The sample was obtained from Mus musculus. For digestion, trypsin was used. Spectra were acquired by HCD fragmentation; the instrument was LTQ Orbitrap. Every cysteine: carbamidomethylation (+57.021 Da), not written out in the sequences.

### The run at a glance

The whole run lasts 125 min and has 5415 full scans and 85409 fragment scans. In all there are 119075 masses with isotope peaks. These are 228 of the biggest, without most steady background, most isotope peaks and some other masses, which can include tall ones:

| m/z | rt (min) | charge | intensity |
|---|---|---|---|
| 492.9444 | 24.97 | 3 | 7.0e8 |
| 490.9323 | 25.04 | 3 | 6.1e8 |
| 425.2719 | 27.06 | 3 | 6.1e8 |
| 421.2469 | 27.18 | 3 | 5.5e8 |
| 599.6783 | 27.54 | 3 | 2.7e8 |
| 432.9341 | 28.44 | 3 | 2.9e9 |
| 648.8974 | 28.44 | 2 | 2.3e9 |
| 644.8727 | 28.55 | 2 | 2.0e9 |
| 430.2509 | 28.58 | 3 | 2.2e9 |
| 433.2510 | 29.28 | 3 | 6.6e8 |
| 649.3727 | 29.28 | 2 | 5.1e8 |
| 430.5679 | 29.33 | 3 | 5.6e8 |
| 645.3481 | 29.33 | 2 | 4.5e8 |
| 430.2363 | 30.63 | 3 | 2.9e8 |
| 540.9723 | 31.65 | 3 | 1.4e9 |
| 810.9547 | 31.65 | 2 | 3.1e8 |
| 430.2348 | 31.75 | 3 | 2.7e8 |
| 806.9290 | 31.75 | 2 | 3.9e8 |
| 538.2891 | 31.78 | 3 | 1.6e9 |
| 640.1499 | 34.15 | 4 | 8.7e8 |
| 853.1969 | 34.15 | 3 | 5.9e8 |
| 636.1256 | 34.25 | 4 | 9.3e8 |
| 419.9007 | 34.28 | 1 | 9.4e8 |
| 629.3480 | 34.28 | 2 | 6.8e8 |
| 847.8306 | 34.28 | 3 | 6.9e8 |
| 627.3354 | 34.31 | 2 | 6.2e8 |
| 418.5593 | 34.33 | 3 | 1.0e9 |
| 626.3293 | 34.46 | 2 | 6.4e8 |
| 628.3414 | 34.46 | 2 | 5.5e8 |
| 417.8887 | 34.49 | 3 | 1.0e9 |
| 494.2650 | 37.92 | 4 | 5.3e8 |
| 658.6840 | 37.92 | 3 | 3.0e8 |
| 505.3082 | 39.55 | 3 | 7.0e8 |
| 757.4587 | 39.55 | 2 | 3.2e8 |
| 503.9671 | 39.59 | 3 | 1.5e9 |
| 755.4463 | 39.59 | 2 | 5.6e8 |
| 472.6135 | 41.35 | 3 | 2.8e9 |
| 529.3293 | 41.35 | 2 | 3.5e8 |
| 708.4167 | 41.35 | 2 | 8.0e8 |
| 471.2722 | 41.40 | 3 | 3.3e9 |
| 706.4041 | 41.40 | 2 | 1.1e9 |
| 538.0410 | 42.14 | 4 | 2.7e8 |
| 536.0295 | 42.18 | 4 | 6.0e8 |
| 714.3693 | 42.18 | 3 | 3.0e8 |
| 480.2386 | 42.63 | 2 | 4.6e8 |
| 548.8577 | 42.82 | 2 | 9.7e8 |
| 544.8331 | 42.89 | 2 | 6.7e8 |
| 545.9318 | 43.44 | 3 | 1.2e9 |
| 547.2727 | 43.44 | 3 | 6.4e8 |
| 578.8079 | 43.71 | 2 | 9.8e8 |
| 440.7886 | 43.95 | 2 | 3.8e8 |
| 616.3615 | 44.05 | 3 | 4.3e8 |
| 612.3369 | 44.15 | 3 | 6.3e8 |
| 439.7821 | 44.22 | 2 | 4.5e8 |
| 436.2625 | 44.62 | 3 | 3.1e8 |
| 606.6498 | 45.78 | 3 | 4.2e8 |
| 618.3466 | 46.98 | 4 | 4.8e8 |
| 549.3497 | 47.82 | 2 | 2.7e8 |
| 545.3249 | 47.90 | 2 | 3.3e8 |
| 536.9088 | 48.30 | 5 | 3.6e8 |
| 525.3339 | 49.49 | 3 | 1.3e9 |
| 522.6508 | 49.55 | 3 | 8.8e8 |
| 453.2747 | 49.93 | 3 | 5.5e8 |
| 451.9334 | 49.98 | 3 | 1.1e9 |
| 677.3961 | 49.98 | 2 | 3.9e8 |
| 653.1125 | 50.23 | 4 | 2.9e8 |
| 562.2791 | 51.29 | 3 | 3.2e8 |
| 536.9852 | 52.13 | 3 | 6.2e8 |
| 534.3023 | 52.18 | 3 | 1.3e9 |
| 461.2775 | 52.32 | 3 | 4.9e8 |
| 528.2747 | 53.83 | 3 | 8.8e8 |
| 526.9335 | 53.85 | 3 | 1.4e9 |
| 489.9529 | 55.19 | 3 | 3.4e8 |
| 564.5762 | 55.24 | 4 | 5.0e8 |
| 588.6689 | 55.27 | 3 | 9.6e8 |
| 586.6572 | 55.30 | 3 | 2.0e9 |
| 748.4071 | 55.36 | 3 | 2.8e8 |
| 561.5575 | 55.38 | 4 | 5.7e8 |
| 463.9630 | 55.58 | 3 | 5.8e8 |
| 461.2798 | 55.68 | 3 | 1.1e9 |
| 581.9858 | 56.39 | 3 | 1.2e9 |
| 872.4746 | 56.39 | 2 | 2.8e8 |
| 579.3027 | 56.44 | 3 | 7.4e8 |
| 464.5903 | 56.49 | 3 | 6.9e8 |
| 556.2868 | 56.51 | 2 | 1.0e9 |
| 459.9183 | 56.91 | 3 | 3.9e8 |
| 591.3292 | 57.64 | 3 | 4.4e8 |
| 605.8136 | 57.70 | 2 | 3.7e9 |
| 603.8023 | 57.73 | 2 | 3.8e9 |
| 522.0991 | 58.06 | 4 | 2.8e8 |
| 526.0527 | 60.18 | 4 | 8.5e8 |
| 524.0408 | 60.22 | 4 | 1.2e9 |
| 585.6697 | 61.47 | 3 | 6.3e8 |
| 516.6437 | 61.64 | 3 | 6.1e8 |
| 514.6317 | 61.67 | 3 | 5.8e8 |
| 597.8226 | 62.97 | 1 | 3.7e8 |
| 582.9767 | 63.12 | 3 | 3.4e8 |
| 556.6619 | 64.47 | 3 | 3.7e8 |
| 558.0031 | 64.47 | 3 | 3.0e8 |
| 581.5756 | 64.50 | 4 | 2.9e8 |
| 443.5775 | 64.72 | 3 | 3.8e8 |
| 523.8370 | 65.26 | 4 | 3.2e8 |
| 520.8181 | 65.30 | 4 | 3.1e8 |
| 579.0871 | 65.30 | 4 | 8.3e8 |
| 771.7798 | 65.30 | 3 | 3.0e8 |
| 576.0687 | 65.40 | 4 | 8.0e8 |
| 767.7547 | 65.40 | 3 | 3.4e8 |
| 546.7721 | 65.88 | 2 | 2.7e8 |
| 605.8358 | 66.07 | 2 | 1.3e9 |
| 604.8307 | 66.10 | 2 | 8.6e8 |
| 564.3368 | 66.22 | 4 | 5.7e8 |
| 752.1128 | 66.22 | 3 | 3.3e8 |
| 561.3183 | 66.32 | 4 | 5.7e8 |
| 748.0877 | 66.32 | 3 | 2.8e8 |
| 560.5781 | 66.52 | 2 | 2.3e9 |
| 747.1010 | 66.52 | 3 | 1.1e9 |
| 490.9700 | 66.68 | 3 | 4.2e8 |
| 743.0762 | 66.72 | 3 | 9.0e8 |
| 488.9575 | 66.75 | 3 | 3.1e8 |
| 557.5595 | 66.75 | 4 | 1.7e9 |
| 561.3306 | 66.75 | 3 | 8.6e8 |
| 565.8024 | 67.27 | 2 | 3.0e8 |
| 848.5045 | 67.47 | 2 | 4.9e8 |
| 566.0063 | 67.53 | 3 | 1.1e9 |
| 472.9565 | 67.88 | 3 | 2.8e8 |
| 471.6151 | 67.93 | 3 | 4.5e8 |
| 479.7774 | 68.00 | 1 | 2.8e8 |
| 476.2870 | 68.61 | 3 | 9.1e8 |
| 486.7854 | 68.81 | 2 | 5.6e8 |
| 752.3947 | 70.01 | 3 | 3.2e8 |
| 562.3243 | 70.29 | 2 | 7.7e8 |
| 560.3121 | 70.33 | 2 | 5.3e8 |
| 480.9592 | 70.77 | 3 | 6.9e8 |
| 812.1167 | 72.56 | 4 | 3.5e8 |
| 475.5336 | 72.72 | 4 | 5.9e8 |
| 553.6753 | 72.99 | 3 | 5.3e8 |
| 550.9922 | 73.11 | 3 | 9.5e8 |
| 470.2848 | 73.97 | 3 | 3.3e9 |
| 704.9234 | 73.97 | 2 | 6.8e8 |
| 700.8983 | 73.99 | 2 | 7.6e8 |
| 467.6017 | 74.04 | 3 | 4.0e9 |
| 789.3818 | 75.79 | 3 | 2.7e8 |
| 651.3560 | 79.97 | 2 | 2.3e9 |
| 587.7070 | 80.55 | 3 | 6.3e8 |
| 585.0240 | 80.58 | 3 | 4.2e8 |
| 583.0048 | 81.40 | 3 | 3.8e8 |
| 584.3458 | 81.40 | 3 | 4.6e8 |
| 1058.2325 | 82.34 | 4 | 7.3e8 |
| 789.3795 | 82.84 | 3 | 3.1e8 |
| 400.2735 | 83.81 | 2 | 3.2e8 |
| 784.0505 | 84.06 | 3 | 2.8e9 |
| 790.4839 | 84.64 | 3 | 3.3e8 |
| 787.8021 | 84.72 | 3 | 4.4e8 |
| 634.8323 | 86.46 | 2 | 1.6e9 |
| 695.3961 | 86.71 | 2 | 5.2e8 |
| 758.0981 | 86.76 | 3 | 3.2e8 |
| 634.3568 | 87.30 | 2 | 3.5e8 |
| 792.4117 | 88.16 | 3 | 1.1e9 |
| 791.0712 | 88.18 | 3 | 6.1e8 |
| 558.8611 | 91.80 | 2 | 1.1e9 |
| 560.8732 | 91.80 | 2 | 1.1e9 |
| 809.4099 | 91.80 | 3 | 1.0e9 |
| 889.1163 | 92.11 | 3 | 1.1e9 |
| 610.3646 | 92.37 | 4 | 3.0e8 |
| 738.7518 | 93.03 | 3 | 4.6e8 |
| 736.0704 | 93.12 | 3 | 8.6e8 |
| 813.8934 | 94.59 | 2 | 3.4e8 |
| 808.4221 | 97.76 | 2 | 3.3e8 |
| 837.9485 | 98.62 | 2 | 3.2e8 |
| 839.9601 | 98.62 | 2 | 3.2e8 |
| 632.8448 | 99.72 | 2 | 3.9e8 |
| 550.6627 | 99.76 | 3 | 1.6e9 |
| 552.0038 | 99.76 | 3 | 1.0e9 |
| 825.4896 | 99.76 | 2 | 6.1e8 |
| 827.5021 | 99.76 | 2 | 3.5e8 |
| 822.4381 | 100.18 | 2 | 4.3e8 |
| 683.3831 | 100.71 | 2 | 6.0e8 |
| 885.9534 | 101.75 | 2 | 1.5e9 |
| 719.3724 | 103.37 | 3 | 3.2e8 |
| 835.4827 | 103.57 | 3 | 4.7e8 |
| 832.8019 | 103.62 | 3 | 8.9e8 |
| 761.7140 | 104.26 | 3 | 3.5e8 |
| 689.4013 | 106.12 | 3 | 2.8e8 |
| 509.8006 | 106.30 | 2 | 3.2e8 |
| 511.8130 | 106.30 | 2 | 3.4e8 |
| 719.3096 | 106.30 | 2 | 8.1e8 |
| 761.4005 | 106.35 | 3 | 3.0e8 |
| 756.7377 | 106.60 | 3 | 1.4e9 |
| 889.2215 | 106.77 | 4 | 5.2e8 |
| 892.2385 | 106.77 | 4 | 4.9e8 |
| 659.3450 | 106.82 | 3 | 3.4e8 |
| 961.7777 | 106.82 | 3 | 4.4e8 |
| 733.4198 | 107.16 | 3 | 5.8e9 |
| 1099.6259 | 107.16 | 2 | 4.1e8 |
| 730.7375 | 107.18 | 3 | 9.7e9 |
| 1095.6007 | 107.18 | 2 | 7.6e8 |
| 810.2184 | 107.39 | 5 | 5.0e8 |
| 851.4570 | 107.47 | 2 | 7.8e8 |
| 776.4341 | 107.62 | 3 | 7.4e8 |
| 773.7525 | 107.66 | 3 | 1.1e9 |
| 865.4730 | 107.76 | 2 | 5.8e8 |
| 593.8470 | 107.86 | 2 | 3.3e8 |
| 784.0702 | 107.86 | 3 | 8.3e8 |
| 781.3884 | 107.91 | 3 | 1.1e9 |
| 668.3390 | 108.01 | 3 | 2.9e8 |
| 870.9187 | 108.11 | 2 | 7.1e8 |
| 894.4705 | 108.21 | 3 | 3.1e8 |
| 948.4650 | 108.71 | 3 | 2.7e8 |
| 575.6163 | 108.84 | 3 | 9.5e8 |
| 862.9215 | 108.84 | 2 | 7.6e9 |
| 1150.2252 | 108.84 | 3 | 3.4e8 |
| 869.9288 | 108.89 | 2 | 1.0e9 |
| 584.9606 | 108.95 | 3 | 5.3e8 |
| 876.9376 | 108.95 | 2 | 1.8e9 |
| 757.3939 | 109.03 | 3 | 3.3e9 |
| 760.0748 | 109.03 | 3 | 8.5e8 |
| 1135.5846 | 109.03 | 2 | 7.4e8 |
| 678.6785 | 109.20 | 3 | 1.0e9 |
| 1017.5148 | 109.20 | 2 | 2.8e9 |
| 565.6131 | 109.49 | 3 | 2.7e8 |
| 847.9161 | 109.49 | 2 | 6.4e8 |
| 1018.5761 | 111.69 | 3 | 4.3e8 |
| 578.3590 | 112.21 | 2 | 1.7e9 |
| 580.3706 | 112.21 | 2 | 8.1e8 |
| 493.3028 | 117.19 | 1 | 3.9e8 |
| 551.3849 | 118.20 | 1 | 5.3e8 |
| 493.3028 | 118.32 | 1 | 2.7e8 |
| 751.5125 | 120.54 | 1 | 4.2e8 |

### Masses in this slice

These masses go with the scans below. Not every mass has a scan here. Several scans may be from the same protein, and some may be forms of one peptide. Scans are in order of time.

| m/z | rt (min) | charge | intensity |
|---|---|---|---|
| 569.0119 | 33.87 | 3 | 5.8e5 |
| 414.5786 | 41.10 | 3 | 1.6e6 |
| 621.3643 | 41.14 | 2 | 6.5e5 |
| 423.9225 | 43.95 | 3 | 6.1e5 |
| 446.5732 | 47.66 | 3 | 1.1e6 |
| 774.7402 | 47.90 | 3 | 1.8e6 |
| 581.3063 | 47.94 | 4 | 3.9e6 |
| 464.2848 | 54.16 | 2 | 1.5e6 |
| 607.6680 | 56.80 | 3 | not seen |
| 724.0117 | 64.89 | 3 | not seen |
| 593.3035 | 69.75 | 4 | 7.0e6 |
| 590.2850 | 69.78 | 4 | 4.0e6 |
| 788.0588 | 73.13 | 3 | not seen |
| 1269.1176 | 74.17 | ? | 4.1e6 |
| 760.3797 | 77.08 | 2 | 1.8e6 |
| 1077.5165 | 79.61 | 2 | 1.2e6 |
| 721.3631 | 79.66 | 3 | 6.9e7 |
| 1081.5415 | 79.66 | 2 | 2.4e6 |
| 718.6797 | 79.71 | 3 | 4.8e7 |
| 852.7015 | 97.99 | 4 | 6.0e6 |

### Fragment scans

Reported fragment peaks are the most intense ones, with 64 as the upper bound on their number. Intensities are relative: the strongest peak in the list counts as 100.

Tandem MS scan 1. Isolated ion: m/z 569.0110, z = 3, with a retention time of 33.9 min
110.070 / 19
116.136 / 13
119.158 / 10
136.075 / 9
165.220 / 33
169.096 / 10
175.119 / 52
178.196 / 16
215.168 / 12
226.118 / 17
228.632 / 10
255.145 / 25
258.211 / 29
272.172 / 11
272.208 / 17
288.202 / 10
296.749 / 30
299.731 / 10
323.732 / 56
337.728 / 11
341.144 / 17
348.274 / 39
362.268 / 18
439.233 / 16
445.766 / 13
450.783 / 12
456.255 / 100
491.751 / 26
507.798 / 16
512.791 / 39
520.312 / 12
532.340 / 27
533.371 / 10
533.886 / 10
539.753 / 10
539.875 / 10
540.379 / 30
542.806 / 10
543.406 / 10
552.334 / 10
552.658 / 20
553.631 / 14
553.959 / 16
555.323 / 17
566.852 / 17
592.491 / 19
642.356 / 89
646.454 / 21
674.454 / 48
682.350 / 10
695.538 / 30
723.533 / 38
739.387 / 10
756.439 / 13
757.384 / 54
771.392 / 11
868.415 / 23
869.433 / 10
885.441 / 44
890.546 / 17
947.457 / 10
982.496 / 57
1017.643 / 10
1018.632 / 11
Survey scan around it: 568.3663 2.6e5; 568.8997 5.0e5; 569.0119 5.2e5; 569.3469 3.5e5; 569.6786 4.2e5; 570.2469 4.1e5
Proposed peptides:
1. (me2+4)-K(me2+4)AK(me2+4)PAMPQDSVPSPR [probable]
Source protein: ATP-citrate synthase (Acly, Q3V117)
Fragment annotation: 165.220 = a1 | 169.096 = int PA | 175.119 = y1 | 226.118 = int PQ | 228.632 = y4++ | 255.145 = y2-NH3 | 258.211 = int K(me2+4)P | 272.172 = y2 | 296.749 = b5++ | 341.144 = int PQD | 362.268 = b6++ | 439.233 = y4-NH3 | 456.255 = y4 | 491.751 = y9++ | 532.340 = b9++ | 555.323 = y5 | 566.852 = b10-H2O++ | 592.491 = b5 | 642.356 = y6 | 695.538 = a6 | 723.533 = b6 | 757.384 = y7 | 868.415 = y8-NH3 | 885.441 = y8 | 982.496 = y9

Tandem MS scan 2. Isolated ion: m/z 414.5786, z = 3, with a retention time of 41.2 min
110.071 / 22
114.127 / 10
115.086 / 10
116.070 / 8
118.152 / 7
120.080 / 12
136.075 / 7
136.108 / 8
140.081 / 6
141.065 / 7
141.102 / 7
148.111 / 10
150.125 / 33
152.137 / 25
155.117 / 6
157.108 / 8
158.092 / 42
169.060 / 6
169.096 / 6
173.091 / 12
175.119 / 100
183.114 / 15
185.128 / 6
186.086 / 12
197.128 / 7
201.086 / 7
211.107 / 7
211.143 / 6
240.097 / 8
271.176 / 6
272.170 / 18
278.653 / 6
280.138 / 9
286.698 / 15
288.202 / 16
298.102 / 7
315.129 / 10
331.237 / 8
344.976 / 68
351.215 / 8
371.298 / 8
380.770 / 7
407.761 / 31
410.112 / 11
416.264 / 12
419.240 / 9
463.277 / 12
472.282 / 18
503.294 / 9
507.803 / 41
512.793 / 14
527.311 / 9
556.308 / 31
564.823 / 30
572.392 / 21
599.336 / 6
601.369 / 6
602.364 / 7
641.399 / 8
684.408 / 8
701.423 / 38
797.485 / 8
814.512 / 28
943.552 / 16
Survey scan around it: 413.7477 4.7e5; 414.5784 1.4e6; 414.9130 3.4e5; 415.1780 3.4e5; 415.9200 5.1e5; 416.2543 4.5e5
Proposed peptides:
1. INAEIEK(me2)QLR [probable]
Source protein: Guanine nucleotide-binding protein subunit alpha-11 (Gna11, P21278)
Fragment annotation: 157.108 = y1-H2O | 158.092 = y1-NH3 | 173.091 = int AE-CO | 175.119 = y1 | 186.086 = int NA | 201.086 = int AE | 211.107 = b2-NH3 | 271.176 = a3 | 286.698 = y4++ | 288.202 = y2 | 315.129 = int NAE | 351.215 = y5++ | 407.761 = y6++ | 416.264 = y3 | 463.277 = y7-H2O++ | 472.282 = y7++ | 507.803 = y8++ | 556.308 = y9-NH3++ | 564.823 = y9++ | 572.392 = y4 | 684.408 = y5-NH3 | 701.423 = y5 | 797.485 = y6-NH3 | 814.512 = y6 | 943.552 = y7

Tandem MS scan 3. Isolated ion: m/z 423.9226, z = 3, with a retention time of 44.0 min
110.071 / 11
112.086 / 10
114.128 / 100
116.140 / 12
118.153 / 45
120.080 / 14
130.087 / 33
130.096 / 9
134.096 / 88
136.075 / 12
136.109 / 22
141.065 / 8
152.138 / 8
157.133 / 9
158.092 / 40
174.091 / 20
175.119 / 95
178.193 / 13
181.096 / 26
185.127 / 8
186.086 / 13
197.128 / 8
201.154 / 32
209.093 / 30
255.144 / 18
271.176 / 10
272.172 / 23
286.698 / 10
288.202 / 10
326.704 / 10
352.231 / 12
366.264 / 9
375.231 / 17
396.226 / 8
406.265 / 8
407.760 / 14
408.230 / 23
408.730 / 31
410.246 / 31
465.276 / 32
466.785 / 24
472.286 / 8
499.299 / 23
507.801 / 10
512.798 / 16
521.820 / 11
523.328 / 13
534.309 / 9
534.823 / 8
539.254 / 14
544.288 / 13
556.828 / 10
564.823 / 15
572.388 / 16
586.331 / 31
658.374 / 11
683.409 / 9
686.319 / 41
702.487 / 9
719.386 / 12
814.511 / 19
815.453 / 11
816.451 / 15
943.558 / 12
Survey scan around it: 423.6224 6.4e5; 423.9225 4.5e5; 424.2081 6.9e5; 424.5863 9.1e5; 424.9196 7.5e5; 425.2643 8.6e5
Compared with scan 2, this peptide measures about 28.03 Da heavier. Recurring here: that scan's y4, y4++, y6, y6++, y7, y7++, y8++ and y9++.
Proposed peptides:
1. (me2)-INAEIEK(me2)QLR [probable]
Source protein: Guanine nucleotide-binding protein subunit alpha-11 (Gna11, P21278)
Fragment annotation: 112.086 = imm(R-NH3) | 114.128 = a1 | 158.092 = y1-NH3 | 175.119 = y1 | 271.176 = y2-NH3 | 286.698 = y4++ | 288.202 = y2 | 407.760 = y6++ | 472.286 = y7++ | 507.801 = y8++ | 564.823 = y9++ | 572.388 = y4 | 814.511 = y6 | 943.558 = y7

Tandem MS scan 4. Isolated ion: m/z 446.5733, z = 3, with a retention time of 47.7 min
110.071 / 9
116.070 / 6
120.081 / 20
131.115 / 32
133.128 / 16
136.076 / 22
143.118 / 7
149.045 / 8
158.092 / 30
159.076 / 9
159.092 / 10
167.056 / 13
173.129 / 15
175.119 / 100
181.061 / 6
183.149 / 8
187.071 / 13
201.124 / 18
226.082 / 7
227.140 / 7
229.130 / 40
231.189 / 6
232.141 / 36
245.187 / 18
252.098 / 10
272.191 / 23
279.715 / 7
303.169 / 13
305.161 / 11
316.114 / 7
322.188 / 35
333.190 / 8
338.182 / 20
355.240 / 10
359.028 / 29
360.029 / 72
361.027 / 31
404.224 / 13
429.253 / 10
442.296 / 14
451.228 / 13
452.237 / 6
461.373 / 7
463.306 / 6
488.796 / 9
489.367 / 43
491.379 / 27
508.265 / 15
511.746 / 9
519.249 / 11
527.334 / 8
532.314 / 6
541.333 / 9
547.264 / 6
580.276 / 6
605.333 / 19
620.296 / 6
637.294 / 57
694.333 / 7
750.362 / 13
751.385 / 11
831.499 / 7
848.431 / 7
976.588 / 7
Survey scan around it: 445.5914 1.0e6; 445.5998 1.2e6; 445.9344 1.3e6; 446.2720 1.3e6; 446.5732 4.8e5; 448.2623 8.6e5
Proposed peptides:
1. (me2)-SK(me2)FADLTDAASR [probable]
Source protein: Glial fibrillary acidic protein (Gfap, P03995)
Fragment annotation: 116.070 = b1 | 120.081 = imm(F) | 158.092 = y1-NH3 | 175.119 = y1 | 272.191 = b2 | 303.169 = b5++ | 333.190 = y3 | 404.224 = y4 | 451.228 = y9-H2O++ | 519.249 = y5 | 605.333 = b5 | 620.296 = y6

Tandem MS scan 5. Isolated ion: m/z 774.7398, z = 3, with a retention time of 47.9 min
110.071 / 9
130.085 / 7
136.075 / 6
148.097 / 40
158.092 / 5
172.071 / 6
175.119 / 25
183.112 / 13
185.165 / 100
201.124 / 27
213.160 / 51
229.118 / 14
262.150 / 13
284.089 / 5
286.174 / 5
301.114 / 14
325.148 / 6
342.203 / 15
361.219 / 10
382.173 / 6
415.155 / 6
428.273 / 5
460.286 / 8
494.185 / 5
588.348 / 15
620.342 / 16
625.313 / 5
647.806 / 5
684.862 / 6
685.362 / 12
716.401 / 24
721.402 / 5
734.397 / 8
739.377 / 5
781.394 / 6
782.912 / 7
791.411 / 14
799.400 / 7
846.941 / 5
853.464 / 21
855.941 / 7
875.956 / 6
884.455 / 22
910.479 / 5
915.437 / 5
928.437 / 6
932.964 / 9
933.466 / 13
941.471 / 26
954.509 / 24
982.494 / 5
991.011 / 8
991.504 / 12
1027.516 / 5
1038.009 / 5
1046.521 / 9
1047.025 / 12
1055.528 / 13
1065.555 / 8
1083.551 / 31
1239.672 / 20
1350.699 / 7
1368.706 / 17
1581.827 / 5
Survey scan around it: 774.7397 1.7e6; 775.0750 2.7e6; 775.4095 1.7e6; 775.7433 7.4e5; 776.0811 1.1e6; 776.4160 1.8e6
Proposed peptides:
1. LVEVNGENVEK(me2)ETHQQVVSR [probable]
Source protein: Na(+)/H(+) exchange regulatory cofactor NHE-RF1 (Nherf1, P70441)
Fragment annotation: 110.071 = imm(H) | 158.092 = y1-NH3 | 172.071 = int NG | 175.119 = y1 | 185.165 = a2 | 201.124 = int VE-CO | 213.160 = b2 | 229.118 = int VE | 262.150 = y2 | 286.174 = int EK(me2) | 301.114 = int NGE | 342.203 = b3 | 361.219 = y3 | 415.155 = int NGEN | 460.286 = y4 | 588.348 = y5 | 620.342 = b11++ | 684.862 = b12++ | 716.401 = y6 | 734.397 = y12++ | 782.912 = y13-NH3++ | 791.411 = y13++ | 846.941 = y14-H2O++ | 853.464 = y7 | 855.941 = y14++ | 875.956 = y15-NH3++ | 884.455 = y15++ | 932.964 = y16-NH3++ | 933.466 = y16-NH3++ isotope | 941.471 = y16++ | 954.509 = y8 | 982.494 = y17-NH3++ | 991.011 = y17++ | 991.504 = y17++ isotope | 1046.521 = y18-H2O++ | 1047.025 = y18-NH3++ | 1055.528 = y18++ | 1065.555 = y9-H2O | 1083.551 = b10 | 1239.672 = b11 | 1350.699 = b12-H2O | 1368.706 = b12 | 1581.827 = y13

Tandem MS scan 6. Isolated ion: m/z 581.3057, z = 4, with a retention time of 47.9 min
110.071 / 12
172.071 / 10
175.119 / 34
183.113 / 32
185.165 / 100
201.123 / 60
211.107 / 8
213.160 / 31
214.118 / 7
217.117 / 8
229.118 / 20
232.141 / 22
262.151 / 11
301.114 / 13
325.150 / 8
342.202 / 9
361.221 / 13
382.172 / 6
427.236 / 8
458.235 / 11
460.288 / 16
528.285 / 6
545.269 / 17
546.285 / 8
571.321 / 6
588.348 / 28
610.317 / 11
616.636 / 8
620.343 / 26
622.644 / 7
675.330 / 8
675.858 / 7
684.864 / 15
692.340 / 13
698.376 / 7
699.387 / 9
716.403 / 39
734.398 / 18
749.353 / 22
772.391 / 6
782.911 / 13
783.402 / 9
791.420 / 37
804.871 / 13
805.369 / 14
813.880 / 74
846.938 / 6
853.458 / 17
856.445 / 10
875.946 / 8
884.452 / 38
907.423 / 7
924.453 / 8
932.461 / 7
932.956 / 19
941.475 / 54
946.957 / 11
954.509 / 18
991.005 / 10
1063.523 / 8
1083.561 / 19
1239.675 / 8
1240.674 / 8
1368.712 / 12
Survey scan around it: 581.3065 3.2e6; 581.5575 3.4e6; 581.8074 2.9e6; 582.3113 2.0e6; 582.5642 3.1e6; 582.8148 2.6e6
The same neutral mass as scan 5, at another charge and at about the same time. Shared peaks include that scan's y6, y7, y8, y12++, y13++, y15++, y16++ and y17++.
Proposed peptides:
1. LVEVNGENVEK(me2)ETHQQVVSR [probable]
Source protein: Na(+)/H(+) exchange regulatory cofactor NHE-RF1 (Nherf1, P70441)
Fragment annotation: 110.071 = imm(H) | 172.071 = int NG | 175.119 = y1 | 185.165 = a2 | 201.123 = int VE-CO | 211.107 = int VE-H2O | 213.160 = b2 | 214.118 = int VN | 229.118 = int VE | 262.151 = y2 | 301.114 = int NGE | 342.202 = b3 | 361.221 = y3 | 427.236 = y7++ | 460.288 = y4 | 571.321 = y5-NH3 | 588.348 = y5 | 620.343 = b11++ | 675.858 = b12-H2O++ | 684.864 = b12++ | 699.387 = y6-NH3 | 716.403 = y6 | 734.398 = y12++ | 782.911 = y13-NH3++ | 791.420 = y13++ | 846.938 = y14-H2O++ | 853.458 = y7 | 875.946 = y15-NH3++ | 884.452 = y15++ | 932.461 = y16-H2O++ | 932.956 = y16-NH3++ | 941.475 = y16++ | 954.509 = y8 | 991.005 = y17++ | 1083.561 = y9 | 1239.675 = b11 | 1240.674 = b11 isotope | 1368.712 = b12

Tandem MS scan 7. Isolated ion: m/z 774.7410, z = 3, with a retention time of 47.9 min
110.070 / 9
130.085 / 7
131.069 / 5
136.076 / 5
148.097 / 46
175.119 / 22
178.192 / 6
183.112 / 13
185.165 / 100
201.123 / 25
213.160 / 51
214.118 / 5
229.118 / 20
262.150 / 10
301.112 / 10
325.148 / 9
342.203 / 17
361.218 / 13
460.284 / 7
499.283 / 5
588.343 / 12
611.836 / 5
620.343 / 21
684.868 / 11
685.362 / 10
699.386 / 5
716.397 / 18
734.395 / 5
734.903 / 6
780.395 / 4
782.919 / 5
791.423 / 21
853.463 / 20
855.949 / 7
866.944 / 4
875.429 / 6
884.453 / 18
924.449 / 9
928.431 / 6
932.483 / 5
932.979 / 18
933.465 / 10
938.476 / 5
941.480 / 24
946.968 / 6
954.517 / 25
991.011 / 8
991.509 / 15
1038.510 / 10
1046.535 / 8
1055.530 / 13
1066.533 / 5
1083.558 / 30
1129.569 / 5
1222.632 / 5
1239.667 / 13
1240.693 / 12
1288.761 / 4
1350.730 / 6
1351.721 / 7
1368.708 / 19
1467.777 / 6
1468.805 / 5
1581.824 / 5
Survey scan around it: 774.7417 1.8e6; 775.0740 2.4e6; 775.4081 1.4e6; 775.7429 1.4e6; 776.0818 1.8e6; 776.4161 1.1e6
The same precursor as scan 5 and at about the same time. The peaks in common include that scan's y12++, y13, y13++, y14++, y15++, y16++, y17++ and y18++.
Proposed peptides:
1. LVEVNGENVEK(me2)ETHQQVVSR [probable]
Source protein: Na(+)/H(+) exchange regulatory cofactor NHE-RF1 (Nherf1, P70441)
Fragment annotation: 110.070 = imm(H) | 175.119 = y1 | 185.165 = a2 | 201.123 = int VE-CO | 213.160 = b2 | 214.118 = int VN | 229.118 = int VE | 262.150 = y2 | 301.112 = int NGE | 342.203 = b3 | 361.218 = y3 | 460.284 = y4 | 588.343 = y5 | 611.836 = y10-NH3++ | 620.343 = b11++ | 684.868 = y11++ | 699.386 = y6-NH3 | 716.397 = y6 | 734.395 = y12++ | 734.903 = y12++ isotope | 782.919 = y13-NH3++ | 791.423 = y13++ | 853.463 = y7 | 855.949 = y14++ | 884.453 = y15++ | 932.483 = y16-H2O++ | 932.979 = y16-NH3++ | 941.480 = y16++ | 954.517 = y8 | 991.011 = y17++ | 991.509 = y17++ isotope | 1046.535 = y18-H2O++ | 1055.530 = y18++ | 1066.533 = y9-NH3 | 1083.558 = y9 | 1222.632 = b11-NH3 | 1239.667 = b11 | 1350.730 = y11-H2O | 1351.721 = y11-NH3 | 1368.708 = b12 | 1467.777 = y12 | 1581.824 = y13

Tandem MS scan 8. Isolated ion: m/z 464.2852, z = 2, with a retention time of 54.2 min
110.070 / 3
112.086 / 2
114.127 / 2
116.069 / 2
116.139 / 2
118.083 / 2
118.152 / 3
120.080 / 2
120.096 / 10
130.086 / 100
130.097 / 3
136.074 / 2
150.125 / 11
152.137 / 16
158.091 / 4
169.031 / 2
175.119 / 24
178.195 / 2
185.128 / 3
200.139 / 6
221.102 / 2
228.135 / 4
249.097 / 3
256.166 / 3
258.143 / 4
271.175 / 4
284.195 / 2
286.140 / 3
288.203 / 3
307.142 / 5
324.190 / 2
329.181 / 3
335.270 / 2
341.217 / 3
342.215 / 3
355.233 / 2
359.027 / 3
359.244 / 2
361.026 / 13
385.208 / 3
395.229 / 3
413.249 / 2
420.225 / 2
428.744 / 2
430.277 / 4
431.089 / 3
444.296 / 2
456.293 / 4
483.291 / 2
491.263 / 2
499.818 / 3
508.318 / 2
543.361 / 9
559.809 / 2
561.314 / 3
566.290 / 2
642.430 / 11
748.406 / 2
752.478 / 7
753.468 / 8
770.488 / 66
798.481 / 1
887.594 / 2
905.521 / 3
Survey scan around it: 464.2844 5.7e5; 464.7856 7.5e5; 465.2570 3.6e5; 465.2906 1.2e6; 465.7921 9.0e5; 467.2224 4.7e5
Proposed peptides:
1. (me2)-EQVIAALR [uncertain]
2. (me2)-EQVLAAIR [uncertain]
Leucine and isoleucine cannot be told apart here.
Source protein: UV excision repair protein RAD23 homolog B (Rad23b, P54728) (or a close relative)
Fragment annotation, assuming the first: 112.086 = imm(R-NH3) | 130.086 = a1 | 158.091 = y1-NH3 | 175.119 = y1 | 185.128 = int IA | 200.139 = int QV-CO | 228.135 = int QV | 256.166 = int IAA | 258.143 = a2 | 271.175 = y2-NH3 | 284.195 = int VIA | 286.140 = b2 | 288.203 = y2 | 341.217 = int QVI | 342.215 = y3-NH3 | 355.233 = int VIAA | 359.244 = y3 | 385.208 = b3 | 413.249 = y4-NH3 | 430.277 = y4 | 543.361 = y5 | 642.430 = y6 | 753.468 = y7-NH3 | 770.488 = y7

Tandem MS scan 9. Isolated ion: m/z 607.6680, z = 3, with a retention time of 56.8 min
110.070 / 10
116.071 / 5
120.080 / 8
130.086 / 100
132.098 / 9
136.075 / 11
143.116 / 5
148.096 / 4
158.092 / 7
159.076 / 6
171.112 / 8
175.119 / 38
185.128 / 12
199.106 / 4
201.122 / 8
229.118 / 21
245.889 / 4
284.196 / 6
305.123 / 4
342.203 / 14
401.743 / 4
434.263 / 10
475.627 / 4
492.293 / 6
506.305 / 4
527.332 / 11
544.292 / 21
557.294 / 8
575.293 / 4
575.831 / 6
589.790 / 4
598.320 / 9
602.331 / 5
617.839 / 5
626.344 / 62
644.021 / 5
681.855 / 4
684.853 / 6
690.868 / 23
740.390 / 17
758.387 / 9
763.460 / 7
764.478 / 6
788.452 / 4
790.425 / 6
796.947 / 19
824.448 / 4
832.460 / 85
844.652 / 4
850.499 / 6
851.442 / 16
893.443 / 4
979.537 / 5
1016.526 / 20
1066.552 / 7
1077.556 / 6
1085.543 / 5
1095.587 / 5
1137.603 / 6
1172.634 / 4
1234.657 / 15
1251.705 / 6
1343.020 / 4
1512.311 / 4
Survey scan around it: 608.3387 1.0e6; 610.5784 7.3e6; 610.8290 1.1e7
Proposed peptides:
1. (me2)-EALVEPASESPRPALAR [probable]
Source protein: Na(+)/H(+) exchange regulatory cofactor NHE-RF1 (Nherf1, P70441)
Fragment annotation: 130.086 = a1 | 158.092 = y1-NH3 | 159.076 = int AS | 175.119 = y1 | 185.128 = int AL | 201.122 = a2 | 229.118 = b2 | 284.196 = int ALV | 342.203 = b3 | 434.263 = y8++ | 527.332 = y5 | 617.839 = y12-NH3++ | 626.344 = y12++ | 681.855 = y13-H2O++ | 690.868 = y13++ | 763.460 = y7-NH3 | 796.947 = y15++ | 832.460 = y16++ | 850.499 = y8-NH3 | 979.537 = y9-NH3 | 1066.552 = y10-NH3 | 1137.603 = y11-NH3 | 1234.657 = y12-NH3

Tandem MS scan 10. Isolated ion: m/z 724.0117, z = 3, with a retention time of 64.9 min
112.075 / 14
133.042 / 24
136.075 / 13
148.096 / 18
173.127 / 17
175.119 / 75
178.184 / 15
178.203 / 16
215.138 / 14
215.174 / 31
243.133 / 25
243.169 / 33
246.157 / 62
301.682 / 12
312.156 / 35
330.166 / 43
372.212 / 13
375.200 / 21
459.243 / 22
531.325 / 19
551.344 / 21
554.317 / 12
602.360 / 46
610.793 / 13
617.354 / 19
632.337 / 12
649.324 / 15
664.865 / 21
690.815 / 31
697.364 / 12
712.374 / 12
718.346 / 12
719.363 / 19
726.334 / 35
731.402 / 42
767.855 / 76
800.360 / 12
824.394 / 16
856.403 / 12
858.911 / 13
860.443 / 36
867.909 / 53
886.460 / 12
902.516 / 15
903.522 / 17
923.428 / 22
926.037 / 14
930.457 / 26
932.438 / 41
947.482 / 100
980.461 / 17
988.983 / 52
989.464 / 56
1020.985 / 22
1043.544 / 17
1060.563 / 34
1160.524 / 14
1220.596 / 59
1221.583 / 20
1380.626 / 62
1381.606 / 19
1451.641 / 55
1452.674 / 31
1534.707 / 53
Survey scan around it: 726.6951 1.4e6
Proposed peptides:
1. (me2)-TLESIM(ox)ACCLSEEAK(me2)EAR [probable]
Source protein: Guanine nucleotide-binding protein G(q) subunit alpha (Gnaq, P21279)
Fragment annotation: 133.042 = imm(C(cam)) | 175.119 = y1 | 215.138 = int LE-CO | 215.174 = a2 | 243.133 = int LE | 243.169 = b2 | 246.157 = y2 | 301.682 = y5++ | 312.156 = int LES-H2O | 330.166 = int LES | 372.212 = b3 | 375.200 = y3 | 459.243 = b4 | 531.325 = y4 | 554.317 = b5-H2O | 602.360 = y5 | 610.793 = y10++ | 690.815 = y11++ | 718.346 = p-NH3+++ | 719.363 = b6 | 726.334 = y12++ | 731.402 = y6 | 824.394 = y14-CH4SO++ | 856.403 = y14++ | 860.443 = y7 | 930.457 = y8-NH3 | 947.482 = y8 | 989.464 = b17-H2O++ | 1020.985 = y17++ | 1043.544 = y9-NH3 | 1060.563 = y9 | 1220.596 = y10 | 1380.626 = y11 | 1451.641 = y12

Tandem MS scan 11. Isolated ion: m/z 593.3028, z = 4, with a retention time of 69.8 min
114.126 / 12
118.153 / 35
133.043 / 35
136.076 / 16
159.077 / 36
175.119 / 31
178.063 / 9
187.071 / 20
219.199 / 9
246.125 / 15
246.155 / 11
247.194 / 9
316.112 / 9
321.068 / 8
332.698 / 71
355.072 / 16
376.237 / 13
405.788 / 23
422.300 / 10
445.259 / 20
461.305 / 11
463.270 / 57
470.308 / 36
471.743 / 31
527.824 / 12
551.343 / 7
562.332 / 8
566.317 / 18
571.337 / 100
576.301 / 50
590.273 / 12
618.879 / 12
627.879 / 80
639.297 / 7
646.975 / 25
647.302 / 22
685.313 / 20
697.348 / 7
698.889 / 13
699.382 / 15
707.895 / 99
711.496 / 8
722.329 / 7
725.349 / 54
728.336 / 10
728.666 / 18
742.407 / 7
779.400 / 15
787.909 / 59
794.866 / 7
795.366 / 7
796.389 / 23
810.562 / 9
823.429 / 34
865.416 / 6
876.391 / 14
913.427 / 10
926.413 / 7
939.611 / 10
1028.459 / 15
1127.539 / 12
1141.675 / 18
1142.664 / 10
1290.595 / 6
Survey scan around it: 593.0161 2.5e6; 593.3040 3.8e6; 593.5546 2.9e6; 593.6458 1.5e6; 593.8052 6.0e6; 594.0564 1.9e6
Proposed peptides:
1. (me2+4)-TLESMMACCLSDEVK(me2+4)ESK(me2+4)R [probable]
Source protein: Guanine nucleotide-binding protein subunit alpha-11 (Gna11, P21278)
Fragment annotation: 133.043 = imm(C(cam)) | 175.119 = y1 | 219.199 = a2 | 247.194 = b2 | 321.068 = int CC | 376.237 = b3 | 405.788 = y6++ | 422.300 = y3 | 445.259 = b4-H2O | 461.305 = y7-H2O++ | 463.270 = b4 | 470.308 = y7++ | 527.824 = y8++ | 551.343 = y4 | 562.332 = y9-H2O++ | 571.337 = y9++ | 576.301 = b5-H2O | 618.879 = y10-H2O++ | 627.879 = y10++ | 698.889 = y11-H2O++ | 699.382 = y11-NH3++ | 707.895 = y11++ | 711.496 = y5 | 725.349 = b6 | 779.400 = y12-NH3++ | 787.909 = y12++ | 796.389 = b7 | 810.562 = y6 | 823.429 = y13++ | 939.611 = y7 | 1141.675 = y9

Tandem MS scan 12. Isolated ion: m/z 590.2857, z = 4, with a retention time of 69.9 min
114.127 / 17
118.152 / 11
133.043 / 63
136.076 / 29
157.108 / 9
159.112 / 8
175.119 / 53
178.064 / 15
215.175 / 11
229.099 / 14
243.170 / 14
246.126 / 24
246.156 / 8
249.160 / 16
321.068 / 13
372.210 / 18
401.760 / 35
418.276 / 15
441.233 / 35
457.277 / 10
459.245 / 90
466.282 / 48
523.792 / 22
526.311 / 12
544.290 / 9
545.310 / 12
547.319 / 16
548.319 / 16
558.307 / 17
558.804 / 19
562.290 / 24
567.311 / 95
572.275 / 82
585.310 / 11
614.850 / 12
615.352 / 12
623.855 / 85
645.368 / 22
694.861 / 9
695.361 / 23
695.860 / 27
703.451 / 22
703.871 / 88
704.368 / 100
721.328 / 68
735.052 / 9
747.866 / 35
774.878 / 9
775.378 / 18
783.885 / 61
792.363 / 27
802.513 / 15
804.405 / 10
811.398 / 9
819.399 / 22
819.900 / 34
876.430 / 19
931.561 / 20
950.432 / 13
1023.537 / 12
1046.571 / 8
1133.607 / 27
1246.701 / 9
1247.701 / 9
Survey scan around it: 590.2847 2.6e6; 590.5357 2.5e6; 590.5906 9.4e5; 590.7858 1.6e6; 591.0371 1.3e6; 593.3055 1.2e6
Proposed peptides:
1. (me2)-TLESMMACCLSDEVK(me2)ESK(me2)R [probable]
Source protein: Guanine nucleotide-binding protein subunit alpha-11 (Gna11, P21278)
Fragment annotation: 133.043 = imm(C(cam)) | 157.108 = y1-H2O | 175.119 = y1 | 215.175 = a2 | 243.170 = b2 | 321.068 = int CC | 372.210 = b3 | 401.760 = y6++ | 418.276 = y3 | 441.233 = b4-H2O | 457.277 = y7-H2O++ | 459.245 = b4 | 466.282 = y7++ | 523.792 = y8++ | 547.319 = y4 | 558.307 = y9-H2O++ | 558.804 = y9-NH3++ | 567.311 = y9++ | 572.275 = b5-H2O | 614.850 = y10-H2O++ | 615.352 = y10-H2O++ isotope | 623.855 = y10++ | 694.861 = y11-H2O++ | 695.361 = y11-NH3++ | 695.860 = y11-NH3++ isotope | 703.451 = y5 | 703.871 = y11++ | 704.368 = y11++ isotope | 721.328 = b6 | 774.878 = y12-H2O++ | 775.378 = y12-NH3++ | 783.885 = y12++ | 792.363 = b7 | 802.513 = y6 | 819.399 = y13++ | 819.900 = y13++ isotope | 931.561 = y7 | 950.432 = y15++ | 1046.571 = y8 | 1133.607 = y9 | 1246.701 = y10 | 1247.701 = y10 isotope

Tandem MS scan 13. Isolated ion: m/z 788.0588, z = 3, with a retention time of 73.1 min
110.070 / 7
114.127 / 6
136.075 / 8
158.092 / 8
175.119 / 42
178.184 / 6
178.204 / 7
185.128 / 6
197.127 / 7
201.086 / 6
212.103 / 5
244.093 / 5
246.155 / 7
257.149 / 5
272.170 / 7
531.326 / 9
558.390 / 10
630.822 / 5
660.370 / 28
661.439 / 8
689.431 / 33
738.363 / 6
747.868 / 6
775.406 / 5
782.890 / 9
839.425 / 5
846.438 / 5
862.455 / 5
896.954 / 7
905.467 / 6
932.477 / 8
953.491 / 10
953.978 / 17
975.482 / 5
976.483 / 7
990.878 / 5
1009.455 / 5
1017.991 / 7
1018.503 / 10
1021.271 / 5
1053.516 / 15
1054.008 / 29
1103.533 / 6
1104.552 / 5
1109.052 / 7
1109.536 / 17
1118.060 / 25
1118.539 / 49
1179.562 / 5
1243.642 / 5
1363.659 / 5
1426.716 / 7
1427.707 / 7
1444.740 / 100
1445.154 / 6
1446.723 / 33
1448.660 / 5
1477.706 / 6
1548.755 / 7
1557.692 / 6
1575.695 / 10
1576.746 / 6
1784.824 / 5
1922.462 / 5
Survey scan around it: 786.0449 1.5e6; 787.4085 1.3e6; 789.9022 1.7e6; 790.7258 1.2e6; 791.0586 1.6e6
Proposed peptides:
1. LE(me)AENNLAAYRQEADEATLAR [probable]
Source protein: Glial fibrillary acidic protein (Gfap, P03995)
Fragment annotation: 136.075 = imm(Y) | 158.092 = y1-NH3 | 175.119 = y1 | 246.155 = y2 | 257.149 = b2 | 531.326 = y5 | 660.370 = y6 | 738.363 = y13-H2O++ | 775.406 = y7 | 782.890 = y14++ | 839.425 = y15++ | 846.438 = y8 | 953.491 = y17++ | 975.482 = y9 | 1017.991 = y18++ | 1053.516 = y19++ | 1103.533 = b10

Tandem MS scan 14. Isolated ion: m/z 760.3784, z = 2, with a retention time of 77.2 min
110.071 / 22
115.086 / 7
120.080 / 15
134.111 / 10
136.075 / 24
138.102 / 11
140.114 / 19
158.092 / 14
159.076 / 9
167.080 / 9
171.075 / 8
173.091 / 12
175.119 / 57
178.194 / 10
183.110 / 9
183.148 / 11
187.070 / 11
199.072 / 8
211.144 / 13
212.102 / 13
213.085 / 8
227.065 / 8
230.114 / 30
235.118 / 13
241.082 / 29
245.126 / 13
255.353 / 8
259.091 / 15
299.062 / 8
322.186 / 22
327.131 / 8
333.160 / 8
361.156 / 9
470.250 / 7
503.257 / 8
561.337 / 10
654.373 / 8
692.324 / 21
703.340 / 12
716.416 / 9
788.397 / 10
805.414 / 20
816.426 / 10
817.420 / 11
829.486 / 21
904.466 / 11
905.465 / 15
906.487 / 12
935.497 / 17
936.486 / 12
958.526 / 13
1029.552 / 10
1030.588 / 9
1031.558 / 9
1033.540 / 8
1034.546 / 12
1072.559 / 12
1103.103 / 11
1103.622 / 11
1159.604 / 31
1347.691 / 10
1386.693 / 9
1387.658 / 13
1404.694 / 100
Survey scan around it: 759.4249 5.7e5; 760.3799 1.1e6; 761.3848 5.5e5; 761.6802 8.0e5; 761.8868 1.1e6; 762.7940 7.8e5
Proposed peptides:
1. (me2)-SGGMSNELNNIISR [probable]
Source protein: ATP-citrate synthase (Acly, Q3V117)
Fragment annotation: 158.092 = y1-NH3 | 173.091 = b2 | 175.119 = y1 | 212.102 = b3-H2O | 230.114 = b3 | 245.126 = y2-NH3 | 333.160 = a4 | 361.156 = b4 | 716.416 = y6 | 829.486 = y7 | 958.526 = y8 | 1072.559 = y9 | 1159.604 = y10 | 1347.691 = y12 | 1386.693 = y13-H2O | 1387.658 = y13-NH3 | 1404.694 = y13

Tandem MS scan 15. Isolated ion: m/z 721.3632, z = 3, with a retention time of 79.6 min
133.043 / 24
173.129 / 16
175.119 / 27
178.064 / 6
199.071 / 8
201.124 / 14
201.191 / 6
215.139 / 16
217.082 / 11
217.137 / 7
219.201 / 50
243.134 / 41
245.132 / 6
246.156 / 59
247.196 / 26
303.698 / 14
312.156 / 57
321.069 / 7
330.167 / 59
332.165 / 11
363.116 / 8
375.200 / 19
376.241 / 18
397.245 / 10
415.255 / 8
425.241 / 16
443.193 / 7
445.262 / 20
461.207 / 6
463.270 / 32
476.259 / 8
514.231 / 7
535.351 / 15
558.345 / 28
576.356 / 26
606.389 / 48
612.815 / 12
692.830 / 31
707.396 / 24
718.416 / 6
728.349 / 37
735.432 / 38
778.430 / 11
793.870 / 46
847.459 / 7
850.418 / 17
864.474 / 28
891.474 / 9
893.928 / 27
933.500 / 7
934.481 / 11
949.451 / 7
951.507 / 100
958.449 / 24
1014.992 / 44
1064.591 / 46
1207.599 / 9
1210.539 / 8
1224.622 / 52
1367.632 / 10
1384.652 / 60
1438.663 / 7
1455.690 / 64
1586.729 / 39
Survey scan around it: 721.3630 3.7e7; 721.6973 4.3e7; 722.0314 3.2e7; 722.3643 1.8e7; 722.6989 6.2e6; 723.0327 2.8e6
Compared with scan 10, this peptide measures about 7.95 Da lighter. Recurring here: that scan's y1, y2 and y3.
Proposed peptides:
1. (me2+4)-TLESIMACCLSEEAK(me2+4)EAR [probable]
Source protein: Guanine nucleotide-binding protein G(q) subunit alpha (Gnaq, P21279)
Fragment annotation: 133.043 = imm(C(cam)) | 173.129 = int SI-CO | 175.119 = y1 | 199.071 = int ES-H2O | 201.124 = int SI | 215.139 = int LE-CO | 217.082 = int ES | 217.137 = int IM-CO | 219.201 = a2 | 243.134 = int LE | 245.132 = int IM | 246.156 = y2 | 247.196 = b2 | 303.698 = y5++ | 312.156 = int LES-H2O | 321.069 = int CC | 330.167 = int LES | 332.165 = int SIM | 363.116 = int MAC | 375.200 = y3 | 376.241 = b3 | 445.262 = b4-H2O | 461.207 = int ESIM | 463.270 = b4 | 476.259 = y8++ | 535.351 = y4 | 558.345 = b5-H2O | 576.356 = b5 | 606.389 = y5 | 612.815 = y10++ | 692.830 = y11++ | 707.396 = b6 | 728.349 = y12++ | 735.432 = y6 | 778.430 = b7 | 793.870 = y13++ | 850.418 = y14++ | 864.474 = y7 | 893.928 = y15++ | 933.500 = y8-H2O | 934.481 = y8-NH3 | 949.451 = y16-H2O++ | 951.507 = y8 | 958.449 = y16++ | 1014.992 = y17++ | 1064.591 = y9 | 1207.599 = y10-NH3 | 1224.622 = y10 | 1367.632 = y11-NH3 | 1384.652 = y11 | 1438.663 = y12-NH3 | 1455.690 = y12 | 1586.729 = y13

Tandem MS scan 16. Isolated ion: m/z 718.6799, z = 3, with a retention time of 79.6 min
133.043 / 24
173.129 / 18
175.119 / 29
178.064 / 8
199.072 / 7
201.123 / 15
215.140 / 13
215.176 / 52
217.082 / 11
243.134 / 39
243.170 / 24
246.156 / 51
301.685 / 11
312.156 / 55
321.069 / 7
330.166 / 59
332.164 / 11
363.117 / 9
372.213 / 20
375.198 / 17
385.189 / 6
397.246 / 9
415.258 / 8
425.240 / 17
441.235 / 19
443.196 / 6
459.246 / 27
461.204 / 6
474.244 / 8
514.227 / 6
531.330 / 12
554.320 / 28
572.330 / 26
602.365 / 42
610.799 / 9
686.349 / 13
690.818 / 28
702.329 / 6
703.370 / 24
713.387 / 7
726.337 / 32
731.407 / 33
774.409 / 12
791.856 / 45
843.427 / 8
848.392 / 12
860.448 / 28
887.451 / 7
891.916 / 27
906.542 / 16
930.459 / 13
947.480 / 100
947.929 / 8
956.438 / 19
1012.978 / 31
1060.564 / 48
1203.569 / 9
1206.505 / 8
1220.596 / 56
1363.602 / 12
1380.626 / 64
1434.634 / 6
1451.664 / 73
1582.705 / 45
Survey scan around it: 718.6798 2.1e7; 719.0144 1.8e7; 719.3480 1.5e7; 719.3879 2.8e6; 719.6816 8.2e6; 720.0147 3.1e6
Against scan 10, the neutral mass is about 16.00 Da lighter. The peaks in common include scan 10's y8, y9, y10, y10++, y11, y11++, y12 and y12++. Shifted by that mass, divided by the ion's charge: that scan's b6 to 703.370, y14++ to 848.392, y17++ to 1012.978.
Proposed peptides:
1. (me2)-TLESIMACCLSEEAK(me2)EAR [probable]
Source protein: Guanine nucleotide-binding protein G(q) subunit alpha (Gnaq, P21279)
Fragment annotation: 133.043 = imm(C(cam)) | 173.129 = int SI-CO | 175.119 = y1 | 199.072 = int ES-H2O | 201.123 = int SI | 215.140 = int LE-CO | 215.176 = a2 | 217.082 = int ES | 243.134 = int LE | 243.170 = b2 | 246.156 = y2 | 301.685 = y5++ | 312.156 = int LES-H2O | 321.069 = int CC | 330.166 = int LES | 332.164 = int SIM | 363.117 = int MAC | 372.213 = b3 | 375.198 = y3 | 441.235 = b4-H2O | 459.246 = b4 | 461.204 = int ESIM | 474.244 = y8++ | 531.330 = y4 | 554.320 = b5-H2O | 572.330 = b5 | 602.365 = y5 | 610.799 = y10++ | 690.818 = y11++ | 703.370 = b6 | 726.337 = y12++ | 731.407 = y6 | 774.409 = b7 | 791.856 = y13++ | 843.427 = y7-NH3 | 848.392 = y14++ | 860.448 = y7 | 891.916 = y15++ | 930.459 = y8-NH3 | 947.480 = y8 | 947.929 = y16-NH3++ | 956.438 = y16++ | 1012.978 = y17++ | 1060.564 = y9 | 1203.569 = y10-NH3 | 1220.596 = y10 | 1363.602 = y11-NH3 | 1380.626 = y11 | 1434.634 = y12-NH3 | 1451.664 = y12 | 1582.705 = y13

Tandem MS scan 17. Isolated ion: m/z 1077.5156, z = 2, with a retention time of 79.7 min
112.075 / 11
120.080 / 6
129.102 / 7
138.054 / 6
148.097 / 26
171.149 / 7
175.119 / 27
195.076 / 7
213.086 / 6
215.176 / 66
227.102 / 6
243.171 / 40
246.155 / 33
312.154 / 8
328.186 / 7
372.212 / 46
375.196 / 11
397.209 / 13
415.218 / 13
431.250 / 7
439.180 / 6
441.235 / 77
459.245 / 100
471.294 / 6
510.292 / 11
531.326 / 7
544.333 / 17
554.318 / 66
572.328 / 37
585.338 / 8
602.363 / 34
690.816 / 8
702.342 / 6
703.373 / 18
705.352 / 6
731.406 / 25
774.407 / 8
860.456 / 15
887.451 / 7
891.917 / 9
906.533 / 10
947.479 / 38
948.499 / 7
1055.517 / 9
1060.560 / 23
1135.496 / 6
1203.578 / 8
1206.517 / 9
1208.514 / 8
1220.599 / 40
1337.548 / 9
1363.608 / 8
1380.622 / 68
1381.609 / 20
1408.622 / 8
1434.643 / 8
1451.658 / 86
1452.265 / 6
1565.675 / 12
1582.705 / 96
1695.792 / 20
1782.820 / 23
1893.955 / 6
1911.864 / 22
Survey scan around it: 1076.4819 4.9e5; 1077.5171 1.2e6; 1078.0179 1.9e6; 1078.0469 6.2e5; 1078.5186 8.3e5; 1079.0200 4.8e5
Same neutral mass as scan 16, at another charge and at about the same time. The peaks in common include that scan's y8, y9, y10, y11, y11++, y12, y13 and y15++.
Proposed peptides:
1. (me2)-TLESIMACCLSEEAK(me2)EAR [probable]
Source protein: Guanine nucleotide-binding protein G(q) subunit alpha (Gnaq, P21279)
Fragment annotation: 175.119 = y1 | 215.176 = a2 | 243.171 = b2 | 246.155 = y2 | 372.212 = b3 | 375.196 = y3 | 431.250 = a4 | 441.235 = b4-H2O | 459.245 = b4 | 531.326 = y4 | 544.333 = a5 | 554.318 = b5-H2O | 572.328 = b5 | 585.338 = y5-NH3 | 602.363 = y5 | 690.816 = y11++ | 703.373 = b6 | 731.406 = y6 | 774.407 = b7 | 860.456 = y7 | 891.917 = y15++ | 947.479 = y8 | 1060.560 = y9 | 1203.578 = y10-NH3 | 1220.599 = y10 | 1363.608 = y11-NH3 | 1380.622 = y11 | 1434.643 = y12-NH3 | 1451.658 = y12 | 1565.675 = y13-NH3 | 1582.705 = y13 | 1695.792 = y14 | 1782.820 = y15 | 1911.864 = y16

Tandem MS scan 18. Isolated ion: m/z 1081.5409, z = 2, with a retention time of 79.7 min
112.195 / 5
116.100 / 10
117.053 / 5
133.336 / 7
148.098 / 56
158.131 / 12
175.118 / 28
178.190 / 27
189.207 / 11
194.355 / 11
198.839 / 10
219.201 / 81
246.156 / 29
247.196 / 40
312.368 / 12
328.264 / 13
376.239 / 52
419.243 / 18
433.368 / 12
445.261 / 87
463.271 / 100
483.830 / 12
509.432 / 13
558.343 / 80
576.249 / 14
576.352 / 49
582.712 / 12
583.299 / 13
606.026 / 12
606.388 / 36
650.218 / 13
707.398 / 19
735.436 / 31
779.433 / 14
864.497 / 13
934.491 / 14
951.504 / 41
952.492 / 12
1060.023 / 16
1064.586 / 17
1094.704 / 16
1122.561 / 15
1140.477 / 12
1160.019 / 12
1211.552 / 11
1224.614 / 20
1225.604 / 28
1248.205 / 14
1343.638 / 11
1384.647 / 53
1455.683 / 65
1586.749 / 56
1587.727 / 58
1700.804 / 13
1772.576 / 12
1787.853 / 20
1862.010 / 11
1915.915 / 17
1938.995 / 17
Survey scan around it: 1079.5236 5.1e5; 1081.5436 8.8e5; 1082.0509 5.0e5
The same neutral mass as scan 15, at another charge and at about the same time. The peaks in common include scan 15's y5, y6, y8, y9, y10, y11, y12 and y13.
Proposed peptides:
1. (me2+4)-TLESIMACCLSEEAK(me2+4)EAR [probable]
Source protein: Guanine nucleotide-binding protein G(q) subunit alpha (Gnaq, P21279)
Fragment annotation: 175.118 = y1 | 219.201 = a2 | 246.156 = y2 | 247.196 = b2 | 376.239 = b3 | 445.261 = b4-H2O | 463.271 = b4 | 558.343 = b5-H2O | 576.352 = b5 | 606.388 = y5 | 707.398 = b6 | 735.436 = y6 | 934.491 = y8-NH3 | 951.504 = y8 | 1064.586 = y9 | 1224.614 = y10 | 1384.647 = y11 | 1455.683 = y12 | 1586.749 = y13

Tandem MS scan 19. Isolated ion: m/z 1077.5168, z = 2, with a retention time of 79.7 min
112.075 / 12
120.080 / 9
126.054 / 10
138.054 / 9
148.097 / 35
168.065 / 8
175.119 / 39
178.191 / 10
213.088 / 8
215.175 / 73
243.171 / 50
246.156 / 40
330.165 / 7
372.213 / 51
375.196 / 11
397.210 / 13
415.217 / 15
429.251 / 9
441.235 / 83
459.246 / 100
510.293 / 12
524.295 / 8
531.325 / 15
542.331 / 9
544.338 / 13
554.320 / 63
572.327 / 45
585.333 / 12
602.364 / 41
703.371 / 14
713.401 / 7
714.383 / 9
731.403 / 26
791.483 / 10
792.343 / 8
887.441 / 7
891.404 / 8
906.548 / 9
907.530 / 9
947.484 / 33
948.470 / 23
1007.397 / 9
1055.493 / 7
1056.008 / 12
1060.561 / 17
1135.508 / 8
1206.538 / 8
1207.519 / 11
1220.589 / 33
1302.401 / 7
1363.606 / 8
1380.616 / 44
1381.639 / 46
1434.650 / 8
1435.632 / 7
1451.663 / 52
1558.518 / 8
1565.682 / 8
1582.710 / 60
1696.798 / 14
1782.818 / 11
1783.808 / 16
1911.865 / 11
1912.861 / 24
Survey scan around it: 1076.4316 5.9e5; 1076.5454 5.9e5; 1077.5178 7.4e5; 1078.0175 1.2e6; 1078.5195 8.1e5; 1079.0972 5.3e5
The same neutral mass as scan 16, at another charge and at about the same time. Shared peaks include scan 16's y5, y6, y8, y9, y10, y11, y12 and y13.
Proposed peptides:
1. (me2)-TLESIMACCLSEEAK(me2)EAR [probable]
Source protein: Guanine nucleotide-binding protein G(q) subunit alpha (Gnaq, P21279)
Fragment annotation: 175.119 = y1 | 215.175 = a2 | 243.171 = b2 | 246.156 = y2 | 330.165 = int LES | 372.213 = b3 | 375.196 = y3 | 441.235 = b4-H2O | 459.246 = b4 | 531.325 = y4 | 544.338 = a5 | 554.320 = b5-H2O | 572.327 = b5 | 585.333 = y5-NH3 | 602.364 = y5 | 703.371 = b6 | 713.401 = y6-H2O | 714.383 = y6-NH3 | 731.403 = y6 | 947.484 = y8 | 1060.561 = y9 | 1220.589 = y10 | 1363.606 = y11-NH3 | 1380.616 = y11 | 1434.650 = y12-NH3 | 1451.663 = y12 | 1565.682 = y13-NH3 | 1582.710 = y13 | 1782.818 = y15 | 1783.808 = y15 isotope | 1911.865 = y16 | 1912.861 = y16 isotope

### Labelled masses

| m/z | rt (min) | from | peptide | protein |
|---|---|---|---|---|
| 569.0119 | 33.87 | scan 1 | (me2+4)-K(me2+4)AK(me2+4)PAMPQDSVPSPR | Acly |
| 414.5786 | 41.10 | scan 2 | INAEIEK(me2)QLR | Gna11 |
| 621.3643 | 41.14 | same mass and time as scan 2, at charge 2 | INAEIEK(me2)QLR | Gna11 |
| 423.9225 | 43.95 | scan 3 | (me2)-INAEIEK(me2)QLR | Gna11 |
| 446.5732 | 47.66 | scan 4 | (me2)-SK(me2)FADLTDAASR | Gfap |
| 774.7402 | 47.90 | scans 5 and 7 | LVEVNGENVEK(me2)ETHQQVVSR | Nherf1 |
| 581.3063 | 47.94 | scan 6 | LVEVNGENVEK(me2)ETHQQVVSR | Nherf1 |
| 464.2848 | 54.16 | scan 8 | (me2)-EQVIAALR (I or L uncertain) | Rad23b (or a close relative) |
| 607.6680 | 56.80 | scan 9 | (me2)-EALVEPASESPRPALAR | Nherf1 |
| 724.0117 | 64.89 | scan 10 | (me2)-TLESIM(ox)ACCLSEEAK(me2)EAR | Gnaq |
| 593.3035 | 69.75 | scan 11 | (me2+4)-TLESMMACCLSDEVK(me2+4)ESK(me2+4)R | Gna11 |
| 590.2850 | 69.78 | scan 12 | (me2)-TLESMMACCLSDEVK(me2)ESK(me2)R | Gna11 |
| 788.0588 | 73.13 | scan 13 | LE(me)AENNLAAYRQEADEATLAR | Gfap |
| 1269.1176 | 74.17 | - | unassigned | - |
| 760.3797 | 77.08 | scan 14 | (me2)-SGGMSNELNNIISR | Acly |
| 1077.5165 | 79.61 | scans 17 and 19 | (me2)-TLESIMACCLSEEAK(me2)EAR | Gnaq |
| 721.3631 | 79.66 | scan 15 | (me2+4)-TLESIMACCLSEEAK(me2+4)EAR | Gnaq |
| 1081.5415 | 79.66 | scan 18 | (me2+4)-TLESIMACCLSEEAK(me2+4)EAR | Gnaq |
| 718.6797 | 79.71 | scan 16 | (me2)-TLESIMACCLSEEAK(me2)EAR | Gnaq |
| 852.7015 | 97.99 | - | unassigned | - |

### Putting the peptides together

- Scans 1 and 14: 2 peptides of ATP-citrate synthase (Acly, Q3V117). These scans cover residues 469-483 and 663-676 of its 1101 residues.
- Scans 2, 3, 11 and 12: 2 peptides of Guanine nucleotide-binding protein subunit alpha-11 (Gna11, P21278). These scans cover residues 2-30 of its 359 residues.
- Scans 4 and 13: 2 peptides of Glial fibrillary acidic protein (Gfap, P03995). These scans cover residues 160-180 and 256-267 of its 430 residues.
- Scans 5, 6, 7 and 9: 2 peptides of Na(+)/H(+) exchange regulatory cofactor NHE-RF1 (Nherf1, P70441). These scans cover residues 59-78 and 266-282 of its 355 residues.